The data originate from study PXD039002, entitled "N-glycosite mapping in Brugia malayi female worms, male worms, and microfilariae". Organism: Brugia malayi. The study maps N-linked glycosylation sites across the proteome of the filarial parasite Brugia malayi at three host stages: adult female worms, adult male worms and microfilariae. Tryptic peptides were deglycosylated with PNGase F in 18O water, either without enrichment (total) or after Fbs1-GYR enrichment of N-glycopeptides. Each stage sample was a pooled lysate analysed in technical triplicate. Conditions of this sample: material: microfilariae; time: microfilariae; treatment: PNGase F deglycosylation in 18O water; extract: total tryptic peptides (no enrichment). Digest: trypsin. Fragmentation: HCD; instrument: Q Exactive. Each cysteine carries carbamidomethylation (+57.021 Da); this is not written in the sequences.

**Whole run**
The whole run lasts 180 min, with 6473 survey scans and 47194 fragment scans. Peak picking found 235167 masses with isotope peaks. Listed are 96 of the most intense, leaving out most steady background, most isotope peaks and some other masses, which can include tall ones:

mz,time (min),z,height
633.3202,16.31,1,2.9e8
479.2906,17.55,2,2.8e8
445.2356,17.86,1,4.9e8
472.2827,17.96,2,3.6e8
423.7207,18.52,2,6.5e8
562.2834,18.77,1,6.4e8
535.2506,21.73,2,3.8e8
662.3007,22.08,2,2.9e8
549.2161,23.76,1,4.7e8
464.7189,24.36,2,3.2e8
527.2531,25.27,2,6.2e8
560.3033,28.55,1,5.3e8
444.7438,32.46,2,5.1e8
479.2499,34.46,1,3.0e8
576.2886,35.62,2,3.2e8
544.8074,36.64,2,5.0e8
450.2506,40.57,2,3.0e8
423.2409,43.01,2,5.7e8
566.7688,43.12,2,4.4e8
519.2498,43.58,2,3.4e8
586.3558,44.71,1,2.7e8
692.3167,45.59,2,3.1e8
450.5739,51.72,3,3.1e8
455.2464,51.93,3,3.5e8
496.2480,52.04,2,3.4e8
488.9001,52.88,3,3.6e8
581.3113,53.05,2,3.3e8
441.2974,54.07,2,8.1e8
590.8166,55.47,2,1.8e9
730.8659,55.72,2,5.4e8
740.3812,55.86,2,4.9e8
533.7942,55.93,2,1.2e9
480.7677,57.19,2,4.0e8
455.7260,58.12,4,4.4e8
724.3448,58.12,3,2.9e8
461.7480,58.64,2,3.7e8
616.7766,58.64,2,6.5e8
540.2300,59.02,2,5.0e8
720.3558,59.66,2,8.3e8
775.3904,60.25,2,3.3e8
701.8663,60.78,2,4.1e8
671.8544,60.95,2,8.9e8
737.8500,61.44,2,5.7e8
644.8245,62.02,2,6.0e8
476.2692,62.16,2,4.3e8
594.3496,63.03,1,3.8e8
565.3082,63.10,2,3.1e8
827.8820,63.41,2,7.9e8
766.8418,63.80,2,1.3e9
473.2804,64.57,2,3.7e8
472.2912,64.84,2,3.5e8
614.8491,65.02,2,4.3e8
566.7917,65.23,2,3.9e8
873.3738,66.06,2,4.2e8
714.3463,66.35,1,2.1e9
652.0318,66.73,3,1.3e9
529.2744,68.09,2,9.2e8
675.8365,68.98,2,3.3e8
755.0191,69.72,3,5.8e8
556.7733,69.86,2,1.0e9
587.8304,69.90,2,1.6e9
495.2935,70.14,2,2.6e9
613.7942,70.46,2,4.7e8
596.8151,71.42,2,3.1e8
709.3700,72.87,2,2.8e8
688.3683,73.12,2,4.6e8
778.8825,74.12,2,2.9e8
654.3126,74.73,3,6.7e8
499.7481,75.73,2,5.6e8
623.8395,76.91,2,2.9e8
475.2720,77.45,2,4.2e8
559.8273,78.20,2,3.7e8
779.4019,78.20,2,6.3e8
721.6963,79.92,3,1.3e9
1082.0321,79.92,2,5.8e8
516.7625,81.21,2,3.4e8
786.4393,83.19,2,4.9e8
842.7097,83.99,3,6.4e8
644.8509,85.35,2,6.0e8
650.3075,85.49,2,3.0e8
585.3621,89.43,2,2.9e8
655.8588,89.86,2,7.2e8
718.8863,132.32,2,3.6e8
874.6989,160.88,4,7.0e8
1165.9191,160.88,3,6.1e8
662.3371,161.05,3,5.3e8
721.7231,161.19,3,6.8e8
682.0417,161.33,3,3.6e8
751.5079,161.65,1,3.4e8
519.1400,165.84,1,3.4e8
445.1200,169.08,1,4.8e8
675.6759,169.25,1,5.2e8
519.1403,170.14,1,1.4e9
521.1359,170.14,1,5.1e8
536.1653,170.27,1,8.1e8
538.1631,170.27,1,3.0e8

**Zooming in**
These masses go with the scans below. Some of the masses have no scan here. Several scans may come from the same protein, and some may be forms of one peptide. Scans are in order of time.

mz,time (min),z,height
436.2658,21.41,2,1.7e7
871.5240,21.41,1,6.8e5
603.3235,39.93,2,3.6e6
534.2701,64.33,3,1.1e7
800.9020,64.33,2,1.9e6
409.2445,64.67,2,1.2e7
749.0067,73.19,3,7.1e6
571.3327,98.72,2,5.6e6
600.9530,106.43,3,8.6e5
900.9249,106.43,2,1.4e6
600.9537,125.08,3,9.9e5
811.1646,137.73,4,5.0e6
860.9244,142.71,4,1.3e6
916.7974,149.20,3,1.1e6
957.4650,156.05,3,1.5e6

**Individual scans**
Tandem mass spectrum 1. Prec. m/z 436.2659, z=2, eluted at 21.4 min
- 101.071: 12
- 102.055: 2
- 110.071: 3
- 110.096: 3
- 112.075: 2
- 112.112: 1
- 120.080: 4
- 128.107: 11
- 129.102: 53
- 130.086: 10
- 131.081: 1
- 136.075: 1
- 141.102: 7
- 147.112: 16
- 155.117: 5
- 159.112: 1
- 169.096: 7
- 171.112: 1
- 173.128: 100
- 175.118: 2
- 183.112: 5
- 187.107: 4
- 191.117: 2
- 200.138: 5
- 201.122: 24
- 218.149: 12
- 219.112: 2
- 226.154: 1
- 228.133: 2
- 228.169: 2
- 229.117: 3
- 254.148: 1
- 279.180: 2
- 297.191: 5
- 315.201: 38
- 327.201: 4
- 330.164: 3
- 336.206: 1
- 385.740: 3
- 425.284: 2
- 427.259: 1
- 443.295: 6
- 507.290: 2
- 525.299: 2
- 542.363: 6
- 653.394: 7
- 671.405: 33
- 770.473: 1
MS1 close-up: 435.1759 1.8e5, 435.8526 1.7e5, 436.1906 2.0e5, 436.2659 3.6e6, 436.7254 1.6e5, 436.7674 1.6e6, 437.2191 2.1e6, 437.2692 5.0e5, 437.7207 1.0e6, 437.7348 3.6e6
Identified fragments:
173.128	a2+
129.102	y1-H2O+
315.201	y3+
671.405	y6+
201.122	b2+
147.112	y1+
218.149	y2+
130.086	y1-NH3+
141.102	internal PA-CO
169.096	internal PA
653.394	y6-H2O+
542.363	y5+
443.295	y4+
297.191	y3-H2O+
183.112	b2-H2O+
200.138	y2-H2O+
327.201	y6-H2O++
330.164	b3+
229.117	internal VE
385.740	y7++
102.055	immonium E
425.284	y4-H2O+
228.169	internal VK
770.473	y7+
336.206	y6++
427.259	precursor-H2O++
226.154	internal KP
Proposed peptide: TVEVKPAK (confidence 99%)

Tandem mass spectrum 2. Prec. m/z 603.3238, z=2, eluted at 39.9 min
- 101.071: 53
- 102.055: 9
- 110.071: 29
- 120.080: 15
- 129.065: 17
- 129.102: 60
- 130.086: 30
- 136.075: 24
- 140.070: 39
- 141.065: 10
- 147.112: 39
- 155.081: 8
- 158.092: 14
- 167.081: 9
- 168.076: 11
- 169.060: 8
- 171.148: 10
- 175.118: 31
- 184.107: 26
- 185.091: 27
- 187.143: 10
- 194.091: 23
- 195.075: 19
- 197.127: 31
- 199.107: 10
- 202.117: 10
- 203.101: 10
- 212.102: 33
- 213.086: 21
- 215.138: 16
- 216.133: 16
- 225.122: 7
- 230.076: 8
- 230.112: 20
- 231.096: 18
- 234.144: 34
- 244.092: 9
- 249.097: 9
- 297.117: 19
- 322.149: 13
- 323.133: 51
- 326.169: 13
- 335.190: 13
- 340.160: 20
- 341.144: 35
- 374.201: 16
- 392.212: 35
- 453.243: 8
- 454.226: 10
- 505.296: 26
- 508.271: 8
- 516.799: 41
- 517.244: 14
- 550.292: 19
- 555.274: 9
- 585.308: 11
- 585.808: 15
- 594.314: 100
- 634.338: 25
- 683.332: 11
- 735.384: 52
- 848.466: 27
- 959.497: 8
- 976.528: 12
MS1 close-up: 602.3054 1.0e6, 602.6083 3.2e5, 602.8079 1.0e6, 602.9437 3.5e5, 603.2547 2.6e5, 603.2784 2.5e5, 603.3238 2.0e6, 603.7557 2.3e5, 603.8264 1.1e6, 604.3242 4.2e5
Identified fragments:
594.314	precursor-H2O++
129.102	y1-H2O+
101.071	a1+
735.384	y7+
147.112	y1+
341.144	b3-NH3+
392.212	y4+
234.144	y2+
212.102	b2-H2O+
197.127	internal LT-H2O
130.086	y1-NH3+
848.466	y8+
505.296	y5+
634.338	y6+
213.086	b2-NH3+
230.112	b2+
340.160	b3-H2O+
231.096	internal TE
215.138	internal LT
216.133	y2-H2O+
374.201	y4-H2O+
335.190	y3+
976.528	y9+
683.332	b6-H2O+
202.117	a2+
187.143	internal LT-CO
454.226	b4-NH3+
203.101	internal TE-CO
555.274	b5-NH3+
102.055	immonium E
453.243	b4-H2O+
959.497	y9-NH3+
Proposed peptide: QTQLTEIGTSK (confidence 99%)

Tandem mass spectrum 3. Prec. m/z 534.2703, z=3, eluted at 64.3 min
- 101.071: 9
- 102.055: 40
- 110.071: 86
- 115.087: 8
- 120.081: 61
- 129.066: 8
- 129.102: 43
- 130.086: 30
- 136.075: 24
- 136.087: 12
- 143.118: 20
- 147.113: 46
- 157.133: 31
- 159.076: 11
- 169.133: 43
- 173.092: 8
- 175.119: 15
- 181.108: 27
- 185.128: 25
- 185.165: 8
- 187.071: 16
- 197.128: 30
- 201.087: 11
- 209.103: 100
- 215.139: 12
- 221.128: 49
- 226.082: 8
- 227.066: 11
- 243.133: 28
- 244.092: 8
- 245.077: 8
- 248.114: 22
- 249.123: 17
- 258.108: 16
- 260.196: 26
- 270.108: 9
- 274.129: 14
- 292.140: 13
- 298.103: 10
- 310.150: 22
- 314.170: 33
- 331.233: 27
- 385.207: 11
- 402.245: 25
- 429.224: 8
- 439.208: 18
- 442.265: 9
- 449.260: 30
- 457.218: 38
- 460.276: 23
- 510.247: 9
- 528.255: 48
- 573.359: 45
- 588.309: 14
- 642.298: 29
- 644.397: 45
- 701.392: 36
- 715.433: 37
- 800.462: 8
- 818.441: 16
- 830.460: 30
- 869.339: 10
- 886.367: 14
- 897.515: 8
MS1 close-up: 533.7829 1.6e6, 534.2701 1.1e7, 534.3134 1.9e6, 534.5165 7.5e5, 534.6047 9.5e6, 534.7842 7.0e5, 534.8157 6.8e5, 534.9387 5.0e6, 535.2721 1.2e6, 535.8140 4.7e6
Identified fragments:
209.103	b2+
110.071	immonium H
120.081	immonium F
221.128	internal TF-CO
528.255	b5+
147.113	y1+
573.359	y5+
644.397	y6+
129.102	y1-H2O+
102.055	immonium E
457.218	b4+
715.433	y7+
314.170	internal ALE
157.133	internal AL-CO
130.086	y1-NH3+
830.460	y8+
642.298	b6+
243.133	internal LE
331.233	y3+
181.108	a2+
260.196	y2+
185.128	internal AL
460.276	y4+
310.150	b3+
439.208	b4-H2O+
249.123	internal TF
258.108	internal DAA
187.071	internal DA
886.367	b8+
292.140	b3-H2O+
215.139	internal LE-CO
227.066	internal ED-H2O
201.087	internal EA
385.207	internal AALE
159.076	internal DA-CO
869.339	b8-NH3+
442.265	y4-H2O+
510.247	b5-H2O+
429.224	a4+
226.082	internal NE-H2O
173.092	internal AT
244.092	internal NE
245.077	internal ED
Proposed peptide: HATFANEDAALEALK (confidence 99%)
Probable co-eluting peptide: GIPVIADGGIR, 2+, precursor 534.31. Ions: y1+ 175.119, y4+ 402.245, y6+ 588.309, y7+ 701.392, y8+ 800.462, y9+ 897.515

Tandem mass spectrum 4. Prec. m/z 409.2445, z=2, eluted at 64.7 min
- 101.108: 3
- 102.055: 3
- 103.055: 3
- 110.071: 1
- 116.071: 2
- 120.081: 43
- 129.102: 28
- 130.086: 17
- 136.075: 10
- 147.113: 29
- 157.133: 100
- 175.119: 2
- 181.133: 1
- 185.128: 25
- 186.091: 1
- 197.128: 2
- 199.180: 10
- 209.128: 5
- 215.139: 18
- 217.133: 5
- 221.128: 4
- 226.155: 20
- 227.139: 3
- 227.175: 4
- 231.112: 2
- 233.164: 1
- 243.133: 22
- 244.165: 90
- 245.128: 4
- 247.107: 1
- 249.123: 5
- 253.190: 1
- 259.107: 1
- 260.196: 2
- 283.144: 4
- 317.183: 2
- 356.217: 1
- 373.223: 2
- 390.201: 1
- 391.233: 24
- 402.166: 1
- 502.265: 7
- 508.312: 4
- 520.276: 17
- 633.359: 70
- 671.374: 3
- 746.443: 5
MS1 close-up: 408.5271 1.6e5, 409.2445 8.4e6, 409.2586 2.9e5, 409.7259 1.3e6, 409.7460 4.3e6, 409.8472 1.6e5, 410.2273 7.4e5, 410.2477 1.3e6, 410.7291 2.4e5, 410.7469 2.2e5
Identified fragments:
157.133	a2+
244.165	y2+
633.359	y5+
120.081	immonium F
147.113	y1+
129.102	y1-H2O+
185.128	b2+
391.233	y3+
243.133	internal LE
226.155	y2-H2O+
215.139	internal LE-CO
130.086	y1-NH3+
520.276	y4+
199.180	internal LL-CO
502.265	y4-H2O+
746.443	y6+
217.133	internal FP-CO
227.175	internal LL
245.128	internal FP
102.055	immonium E
101.108	immonium K
227.139	y2-NH3+
671.374	b6+
373.223	y3-H2O+
317.183	y5++
390.201	internal LEF
356.217	internal LLE
Proposed peptide: ALLEFPK (confidence 99%)

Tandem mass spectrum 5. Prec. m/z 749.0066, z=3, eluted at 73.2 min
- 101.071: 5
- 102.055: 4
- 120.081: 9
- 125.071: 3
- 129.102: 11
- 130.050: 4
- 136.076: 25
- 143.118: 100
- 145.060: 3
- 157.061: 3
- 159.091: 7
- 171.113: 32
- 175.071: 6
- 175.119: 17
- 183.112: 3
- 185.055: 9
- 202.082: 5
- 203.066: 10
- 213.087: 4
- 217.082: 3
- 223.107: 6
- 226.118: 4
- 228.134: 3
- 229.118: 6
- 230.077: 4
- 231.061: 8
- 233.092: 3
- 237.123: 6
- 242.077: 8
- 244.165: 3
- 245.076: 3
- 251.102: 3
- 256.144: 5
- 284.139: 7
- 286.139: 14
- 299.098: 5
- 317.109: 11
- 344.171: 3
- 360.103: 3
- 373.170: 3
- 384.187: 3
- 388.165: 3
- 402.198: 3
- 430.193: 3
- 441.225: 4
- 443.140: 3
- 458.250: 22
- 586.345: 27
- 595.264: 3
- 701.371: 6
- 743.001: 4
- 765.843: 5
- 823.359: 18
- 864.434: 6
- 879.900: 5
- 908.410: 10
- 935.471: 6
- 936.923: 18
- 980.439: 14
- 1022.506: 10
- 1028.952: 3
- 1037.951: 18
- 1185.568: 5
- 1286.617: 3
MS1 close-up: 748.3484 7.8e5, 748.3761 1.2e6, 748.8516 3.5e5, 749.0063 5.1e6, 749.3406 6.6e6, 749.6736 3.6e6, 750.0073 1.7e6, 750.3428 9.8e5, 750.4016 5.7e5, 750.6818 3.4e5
Identified fragments:
143.118	a2+
171.113	b2+
586.345	y4+
136.076	immonium Y
458.250	y3+
936.923	y16++
823.359	y13++
1037.951	y18++
175.119	y1+
286.139	b3+
980.439	y17++
317.109	internal DSGG
203.066	internal DS
1022.506	y8+
908.410	y15++
185.055	internal DS-H2O
231.061	internal DD
284.139	internal PW
159.091	immonium W
864.434	y6+
935.471	y7+
701.371	y5+
229.118	internal LD
175.071	internal DS-CO
223.107	internal YS-CO
879.900	y14++
1185.568	y9+
256.144	internal PW-CO
202.082	internal SGG
765.843	y12++
743.001	precursor-H2O+++
102.055	immonium E
441.225	y3-NH3+
360.103	internal DDE
344.171	y2-NH3+
245.076	internal DE
145.060	internal SG
430.193	b5+
251.102	internal YS
1286.617	y10+
1028.952	y18-H2O++
373.170	b4+
228.134	internal GGI
402.198	a5+
233.092	internal YS-H2O
217.082	internal DE-CO
Proposed peptide: GLDSGGIDDETYSAYDKPWR (confidence 99%)

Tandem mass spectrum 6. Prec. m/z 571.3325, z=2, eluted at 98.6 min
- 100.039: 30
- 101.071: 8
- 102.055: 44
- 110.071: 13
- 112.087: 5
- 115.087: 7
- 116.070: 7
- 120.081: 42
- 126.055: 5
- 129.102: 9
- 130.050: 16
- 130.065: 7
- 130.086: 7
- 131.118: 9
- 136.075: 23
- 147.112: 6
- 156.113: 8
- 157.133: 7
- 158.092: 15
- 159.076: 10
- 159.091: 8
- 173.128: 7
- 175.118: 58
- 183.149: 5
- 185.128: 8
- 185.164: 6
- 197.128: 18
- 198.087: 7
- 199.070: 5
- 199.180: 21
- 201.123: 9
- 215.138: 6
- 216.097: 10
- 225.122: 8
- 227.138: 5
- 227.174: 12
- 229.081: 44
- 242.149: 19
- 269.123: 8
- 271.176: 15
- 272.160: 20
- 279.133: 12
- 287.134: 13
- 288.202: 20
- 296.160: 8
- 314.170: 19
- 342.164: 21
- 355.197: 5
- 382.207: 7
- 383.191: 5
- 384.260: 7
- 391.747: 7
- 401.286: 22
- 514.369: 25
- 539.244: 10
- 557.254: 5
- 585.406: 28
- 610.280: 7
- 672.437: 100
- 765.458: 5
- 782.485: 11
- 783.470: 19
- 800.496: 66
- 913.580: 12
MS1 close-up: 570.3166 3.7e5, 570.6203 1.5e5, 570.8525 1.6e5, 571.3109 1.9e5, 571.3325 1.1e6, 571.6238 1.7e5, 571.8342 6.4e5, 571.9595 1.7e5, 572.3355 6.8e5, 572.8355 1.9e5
Identified fragments:
672.437	y6+
800.496	y7+
175.118	y1+
102.055	immonium E
229.081	b2+
100.039	b1+
585.406	y5+
514.369	y4+
401.286	y3+
199.180	internal LL-CO
342.164	b3+
288.202	y2+
272.160	internal SAL
314.170	a3+
783.470	y7-NH3+
242.149	internal LQ
158.092	y1-NH3+
271.176	y2-NH3+
287.134	internal QSA
227.174	internal LL
913.580	y8+
782.485	y7-H2O+
216.097	internal QS
159.076	internal SA
539.244	b5-H2O+
269.123	internal QSA-H2O
101.071	immonium Q
185.128	internal AL
198.087	internal QS-H2O
610.280	b6-H2O+
391.747	y7-H2O++
384.260	y3-NH3+
157.133	internal AL-CO
557.254	b5+
112.087	immonium R-NH3
Proposed peptide: [+42.0106]-GELQSALLLR (confidence 99%)

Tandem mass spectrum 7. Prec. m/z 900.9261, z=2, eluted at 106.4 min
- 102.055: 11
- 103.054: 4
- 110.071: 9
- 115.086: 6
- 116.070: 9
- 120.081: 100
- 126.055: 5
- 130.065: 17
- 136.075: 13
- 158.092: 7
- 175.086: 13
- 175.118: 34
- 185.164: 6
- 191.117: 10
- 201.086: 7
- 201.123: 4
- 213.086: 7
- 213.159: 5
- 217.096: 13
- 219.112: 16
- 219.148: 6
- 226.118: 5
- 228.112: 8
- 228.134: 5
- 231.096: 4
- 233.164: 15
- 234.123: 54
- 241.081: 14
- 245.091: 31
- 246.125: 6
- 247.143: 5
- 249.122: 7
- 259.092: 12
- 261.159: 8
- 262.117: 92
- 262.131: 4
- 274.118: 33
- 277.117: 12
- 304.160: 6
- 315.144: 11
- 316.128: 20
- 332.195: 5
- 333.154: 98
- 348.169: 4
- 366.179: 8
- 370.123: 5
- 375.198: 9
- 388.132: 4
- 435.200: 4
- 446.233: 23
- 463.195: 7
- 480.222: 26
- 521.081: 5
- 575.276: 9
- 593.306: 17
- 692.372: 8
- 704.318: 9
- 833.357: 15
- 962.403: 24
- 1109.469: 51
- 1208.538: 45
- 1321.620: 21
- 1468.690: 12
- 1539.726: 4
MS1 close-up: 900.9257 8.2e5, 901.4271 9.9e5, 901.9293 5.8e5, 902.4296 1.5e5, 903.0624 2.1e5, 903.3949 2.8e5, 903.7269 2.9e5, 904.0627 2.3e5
Identified fragments:
120.081	immonium F
333.154	b3+
262.117	b2+
234.123	a2+
1109.469	y9+
1208.538	y10+
175.118	y1+
245.091	b2-NH3+
480.222	b4+
962.403	y8+
446.233	y4+
1321.620	y11+
316.128	b3-NH3+
593.306	b5+
219.112	internal FA
233.164	internal FI-CO
833.357	y7+
241.081	internal EE-H2O
277.117	internal FE
1468.690	y12+
259.092	internal EE
102.055	immonium E
315.144	b3-H2O+
191.117	internal FA-CO
375.198	y3+
704.318	y6+
575.276	y5+
692.372	b6+
261.159	internal FI
366.179	internal FAF
201.086	internal EA
249.122	internal FE-CO
158.092	y1-NH3+
463.195	b4-NH3+
304.160	y2+
219.148	internal VF-CO
185.164	internal IV-CO
332.195	internal AFI
213.159	internal IV
370.123	internal EEE-H2O
247.143	internal VF
1539.726	y13+
231.096	internal EE-CO
388.132	internal EEE
Proposed peptide: NFAFIVFEEEEAAER (confidence 99%)

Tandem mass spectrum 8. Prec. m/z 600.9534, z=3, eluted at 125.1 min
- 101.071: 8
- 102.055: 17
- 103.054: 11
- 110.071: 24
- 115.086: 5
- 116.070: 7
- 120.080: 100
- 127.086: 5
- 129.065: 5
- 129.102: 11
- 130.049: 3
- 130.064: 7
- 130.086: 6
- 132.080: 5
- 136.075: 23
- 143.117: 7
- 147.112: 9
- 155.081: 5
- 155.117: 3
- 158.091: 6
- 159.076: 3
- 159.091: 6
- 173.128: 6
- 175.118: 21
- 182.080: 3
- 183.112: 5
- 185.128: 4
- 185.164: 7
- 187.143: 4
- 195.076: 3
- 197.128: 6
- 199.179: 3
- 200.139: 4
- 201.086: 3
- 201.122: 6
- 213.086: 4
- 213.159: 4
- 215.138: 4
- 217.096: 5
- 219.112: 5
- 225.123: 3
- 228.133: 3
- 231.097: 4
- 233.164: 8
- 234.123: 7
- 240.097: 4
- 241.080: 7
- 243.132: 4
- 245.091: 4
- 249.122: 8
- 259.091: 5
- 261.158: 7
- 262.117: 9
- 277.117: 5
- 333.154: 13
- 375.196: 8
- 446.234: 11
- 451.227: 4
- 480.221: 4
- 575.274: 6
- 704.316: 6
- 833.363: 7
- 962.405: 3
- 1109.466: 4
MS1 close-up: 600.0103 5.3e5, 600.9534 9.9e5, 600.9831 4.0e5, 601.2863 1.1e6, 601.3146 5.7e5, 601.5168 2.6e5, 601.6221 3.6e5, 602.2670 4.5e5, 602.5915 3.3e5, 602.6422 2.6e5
Same neutral mass as scan 7, at another charge, but 19 min later. Recurring here: scan 7's y1+, y3+, y4+, y5+, y6+, y7+, y8+ and y9+.
Identified fragments:
120.080	immonium F
175.118	y1+
102.055	immonium E
333.154	b3+
446.234	y4+
262.117	b2+
249.122	internal FE-CO
233.164	internal FI-CO
375.196	y3+
241.080	internal EE-H2O
234.123	a2+
261.158	internal FI
833.363	y7+
185.164	internal IV-CO
575.274	y5+
158.091	y1-NH3+
704.316	y6+
259.091	internal EE
219.112	internal FA
277.117	internal FE
245.091	b2-NH3+
231.097	internal EE-CO
1109.466	y9+
480.221	b4+
213.159	internal IV
962.405	y8+
201.086	internal EA
Proposed peptide: NFAFIVFEEEEAAER (confidence 99%)

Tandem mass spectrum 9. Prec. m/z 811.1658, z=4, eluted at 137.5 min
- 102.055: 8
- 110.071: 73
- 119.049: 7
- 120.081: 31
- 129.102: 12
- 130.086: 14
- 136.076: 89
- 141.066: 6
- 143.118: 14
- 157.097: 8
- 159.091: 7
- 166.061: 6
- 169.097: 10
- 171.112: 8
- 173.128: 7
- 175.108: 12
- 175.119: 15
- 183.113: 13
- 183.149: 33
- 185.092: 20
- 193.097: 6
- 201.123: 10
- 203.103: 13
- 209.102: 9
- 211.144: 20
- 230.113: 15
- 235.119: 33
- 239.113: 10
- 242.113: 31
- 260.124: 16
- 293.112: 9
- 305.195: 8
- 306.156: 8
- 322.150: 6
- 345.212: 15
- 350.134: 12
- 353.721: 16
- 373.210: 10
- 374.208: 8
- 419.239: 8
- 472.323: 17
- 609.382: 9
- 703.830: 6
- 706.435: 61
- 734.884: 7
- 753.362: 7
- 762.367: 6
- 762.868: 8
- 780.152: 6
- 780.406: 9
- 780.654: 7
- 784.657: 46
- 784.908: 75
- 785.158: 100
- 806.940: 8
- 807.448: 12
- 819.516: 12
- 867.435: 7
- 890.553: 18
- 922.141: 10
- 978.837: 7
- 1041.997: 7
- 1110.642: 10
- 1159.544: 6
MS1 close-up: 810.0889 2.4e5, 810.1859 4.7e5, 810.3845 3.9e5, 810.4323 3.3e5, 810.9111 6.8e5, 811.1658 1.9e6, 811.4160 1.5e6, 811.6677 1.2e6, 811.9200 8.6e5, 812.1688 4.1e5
Identified fragments: no assignments
Proposed peptide: not identified

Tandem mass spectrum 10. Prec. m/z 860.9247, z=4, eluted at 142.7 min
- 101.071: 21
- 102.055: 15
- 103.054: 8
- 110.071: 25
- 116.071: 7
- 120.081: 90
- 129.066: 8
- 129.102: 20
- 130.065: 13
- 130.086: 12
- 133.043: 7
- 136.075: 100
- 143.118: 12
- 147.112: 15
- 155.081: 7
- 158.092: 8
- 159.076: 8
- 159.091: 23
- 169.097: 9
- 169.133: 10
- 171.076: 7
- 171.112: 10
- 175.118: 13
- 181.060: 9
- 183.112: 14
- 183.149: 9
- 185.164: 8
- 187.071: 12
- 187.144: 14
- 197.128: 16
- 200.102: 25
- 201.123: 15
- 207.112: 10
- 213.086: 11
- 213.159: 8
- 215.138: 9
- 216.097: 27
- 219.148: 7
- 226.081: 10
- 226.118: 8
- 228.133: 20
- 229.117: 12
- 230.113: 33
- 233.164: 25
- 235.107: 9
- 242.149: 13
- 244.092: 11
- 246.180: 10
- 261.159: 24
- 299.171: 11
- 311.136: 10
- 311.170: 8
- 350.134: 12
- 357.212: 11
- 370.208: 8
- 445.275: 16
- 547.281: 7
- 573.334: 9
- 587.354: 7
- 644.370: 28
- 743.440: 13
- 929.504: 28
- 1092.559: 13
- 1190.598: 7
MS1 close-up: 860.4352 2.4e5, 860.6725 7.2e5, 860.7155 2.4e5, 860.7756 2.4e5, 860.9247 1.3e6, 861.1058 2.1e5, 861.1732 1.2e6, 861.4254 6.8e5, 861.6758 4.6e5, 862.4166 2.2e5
Identified fragments:
136.075	immonium Y
120.081	immonium F
644.370	y6+
929.504	y9+
233.164	a2+
261.159	b2+
101.071	immonium Q
228.133	internal GGI
129.102	y1-H2O+
445.275	y4+
147.112	y1+
102.055	immonium E
1092.559	y10+
242.149	internal GIA
743.440	y7+
130.086	y1-NH3+
350.134	internal AYD
299.171	internal VAQ
357.212	y3-NH3+
246.180	y2+
573.334	y5+
370.208	internal VAQA
587.354	b6+
Proposed peptide: IFVGGIAYDVTNEDLSQYFSQYGEVAQAQVK as its M+1 isotope (confidence 90%)

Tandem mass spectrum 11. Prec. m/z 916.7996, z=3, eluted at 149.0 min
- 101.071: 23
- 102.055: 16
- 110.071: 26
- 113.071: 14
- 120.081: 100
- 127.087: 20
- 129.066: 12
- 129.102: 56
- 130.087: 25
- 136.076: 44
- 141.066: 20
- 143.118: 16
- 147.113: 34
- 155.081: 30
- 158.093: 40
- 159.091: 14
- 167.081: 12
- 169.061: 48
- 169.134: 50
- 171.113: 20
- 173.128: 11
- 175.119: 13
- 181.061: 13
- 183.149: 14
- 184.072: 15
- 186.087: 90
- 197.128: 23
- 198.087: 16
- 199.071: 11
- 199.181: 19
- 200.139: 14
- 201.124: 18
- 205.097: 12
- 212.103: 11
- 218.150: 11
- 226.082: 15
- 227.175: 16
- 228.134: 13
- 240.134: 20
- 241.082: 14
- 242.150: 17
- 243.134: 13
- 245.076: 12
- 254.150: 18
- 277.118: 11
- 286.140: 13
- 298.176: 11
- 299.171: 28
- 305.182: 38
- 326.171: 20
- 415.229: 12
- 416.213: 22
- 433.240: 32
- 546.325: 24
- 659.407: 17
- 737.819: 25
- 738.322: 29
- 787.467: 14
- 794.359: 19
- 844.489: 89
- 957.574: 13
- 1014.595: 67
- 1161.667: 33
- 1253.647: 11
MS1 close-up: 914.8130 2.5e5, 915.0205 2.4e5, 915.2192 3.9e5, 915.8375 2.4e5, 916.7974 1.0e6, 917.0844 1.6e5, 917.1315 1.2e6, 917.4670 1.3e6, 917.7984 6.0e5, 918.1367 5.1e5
Identified fragments:
120.081	immonium F
186.087	b2+
844.489	y8+
1014.595	y10+
129.102	y1-H2O+
169.134	internal PV-CO
169.061	b2-NH3+
158.093	a2+
305.182	y3+
147.113	y1+
1161.667	y11+
433.240	y4+
155.081	internal GP
738.322	b13++ isotope
299.171	internal LGQ
737.819	b13++
130.087	y1-NH3+
546.325	y5+
197.128	internal PV
101.071	immonium Q
416.213	y4-NH3+
326.171	internal PVE
127.087	internal GP-CO
171.113	internal GL
794.359	b14++
199.181	internal LL-CO
254.150	internal GPV
201.124	y2-NH3+
242.150	internal QL
659.407	y6+
102.055	immonium E
227.175	internal LL
143.118	internal GL-CO
226.082	b3-NH3+
787.467	y7+
200.139	y2-H2O+
228.134	internal GLG
957.574	y9+
129.066	internal AG
415.229	y4-H2O+
205.097	internal FG
245.076	internal ED
218.150	y2+
277.118	internal EF
1253.647	y22++
Proposed peptide: NAGPVEFEKEEEDIFGLGQLLQSAK (confidence 99%)

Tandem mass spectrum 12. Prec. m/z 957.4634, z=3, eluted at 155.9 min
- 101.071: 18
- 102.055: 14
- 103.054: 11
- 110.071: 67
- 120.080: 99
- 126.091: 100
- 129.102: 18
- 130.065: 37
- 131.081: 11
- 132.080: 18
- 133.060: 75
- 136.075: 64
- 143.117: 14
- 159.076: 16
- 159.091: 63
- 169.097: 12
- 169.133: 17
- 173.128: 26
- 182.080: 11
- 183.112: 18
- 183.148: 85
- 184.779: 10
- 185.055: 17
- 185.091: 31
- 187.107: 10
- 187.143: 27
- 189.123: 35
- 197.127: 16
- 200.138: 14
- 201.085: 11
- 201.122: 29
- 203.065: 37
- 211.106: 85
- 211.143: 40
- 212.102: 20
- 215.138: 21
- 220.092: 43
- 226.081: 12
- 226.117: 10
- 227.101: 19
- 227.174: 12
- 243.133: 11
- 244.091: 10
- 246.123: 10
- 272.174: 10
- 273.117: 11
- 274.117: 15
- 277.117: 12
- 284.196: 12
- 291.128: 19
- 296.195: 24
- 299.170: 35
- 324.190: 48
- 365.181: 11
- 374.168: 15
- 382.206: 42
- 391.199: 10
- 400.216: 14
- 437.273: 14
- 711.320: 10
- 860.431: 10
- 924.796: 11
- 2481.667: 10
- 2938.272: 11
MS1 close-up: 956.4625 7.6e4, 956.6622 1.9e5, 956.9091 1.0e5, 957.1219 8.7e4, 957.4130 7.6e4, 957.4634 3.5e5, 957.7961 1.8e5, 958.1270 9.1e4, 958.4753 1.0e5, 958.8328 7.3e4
Identified fragments: no assignments
Proposed peptide: unassigned

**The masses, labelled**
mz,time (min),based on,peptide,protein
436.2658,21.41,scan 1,TVEVKPAK,bma-sqd-1
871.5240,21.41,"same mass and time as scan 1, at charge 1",TVEVKPAK,bma-sqd-1
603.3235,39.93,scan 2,QTQLTEIGTSK,bma-trap-1
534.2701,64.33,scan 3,HATFANEDAALEALK,far-1
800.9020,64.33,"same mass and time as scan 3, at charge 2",HATFANEDAALEALK,far-1
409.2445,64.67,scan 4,ALLEFPK,Bma-ubc-7
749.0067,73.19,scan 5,GLDSGGIDDETYSAYDKPWR,bma-skp-1
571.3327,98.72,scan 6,[+42.0106]-GELQSALLLR,Bma-ubc-7
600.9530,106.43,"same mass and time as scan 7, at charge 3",NFAFIVFEEEEAAER,bma-sqd-1
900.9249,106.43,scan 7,NFAFIVFEEEEAAER,bma-sqd-1
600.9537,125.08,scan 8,NFAFIVFEEEEAAER,bma-sqd-1
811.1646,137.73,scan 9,unknown,-
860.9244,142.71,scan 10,IFVGGIAYDVTNEDLSQYFSQYGEVAQAQVK as its M+1 isotope,bma-sqd-1
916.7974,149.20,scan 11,NAGPVEFEKEEEDIFGLGQLLQSAK,bma-skp-1
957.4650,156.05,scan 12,unknown,-

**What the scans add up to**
- Scans 1, 7, 8 and 10: 3 peptides of BMA-SQD-1 (bma-sqd-1, A0A0K0JQX1). These scans cover residues 40-70, 107-114 and 161-175 of its 300 residues.
- Scans 4 and 6: 2 peptides of E2 ubiquitin-conjugating enzyme (Bma-ubc-7, A0A0J9Y9B0). These scans cover residues 2-11 and 56-62 of its 167 residues.
- Scans 5 and 11: 2 peptides of BMA-SKP-1 (bma-skp-1, A0A0J9XL04). These scans cover residues 430-449 and 499-523 of its 549 residues.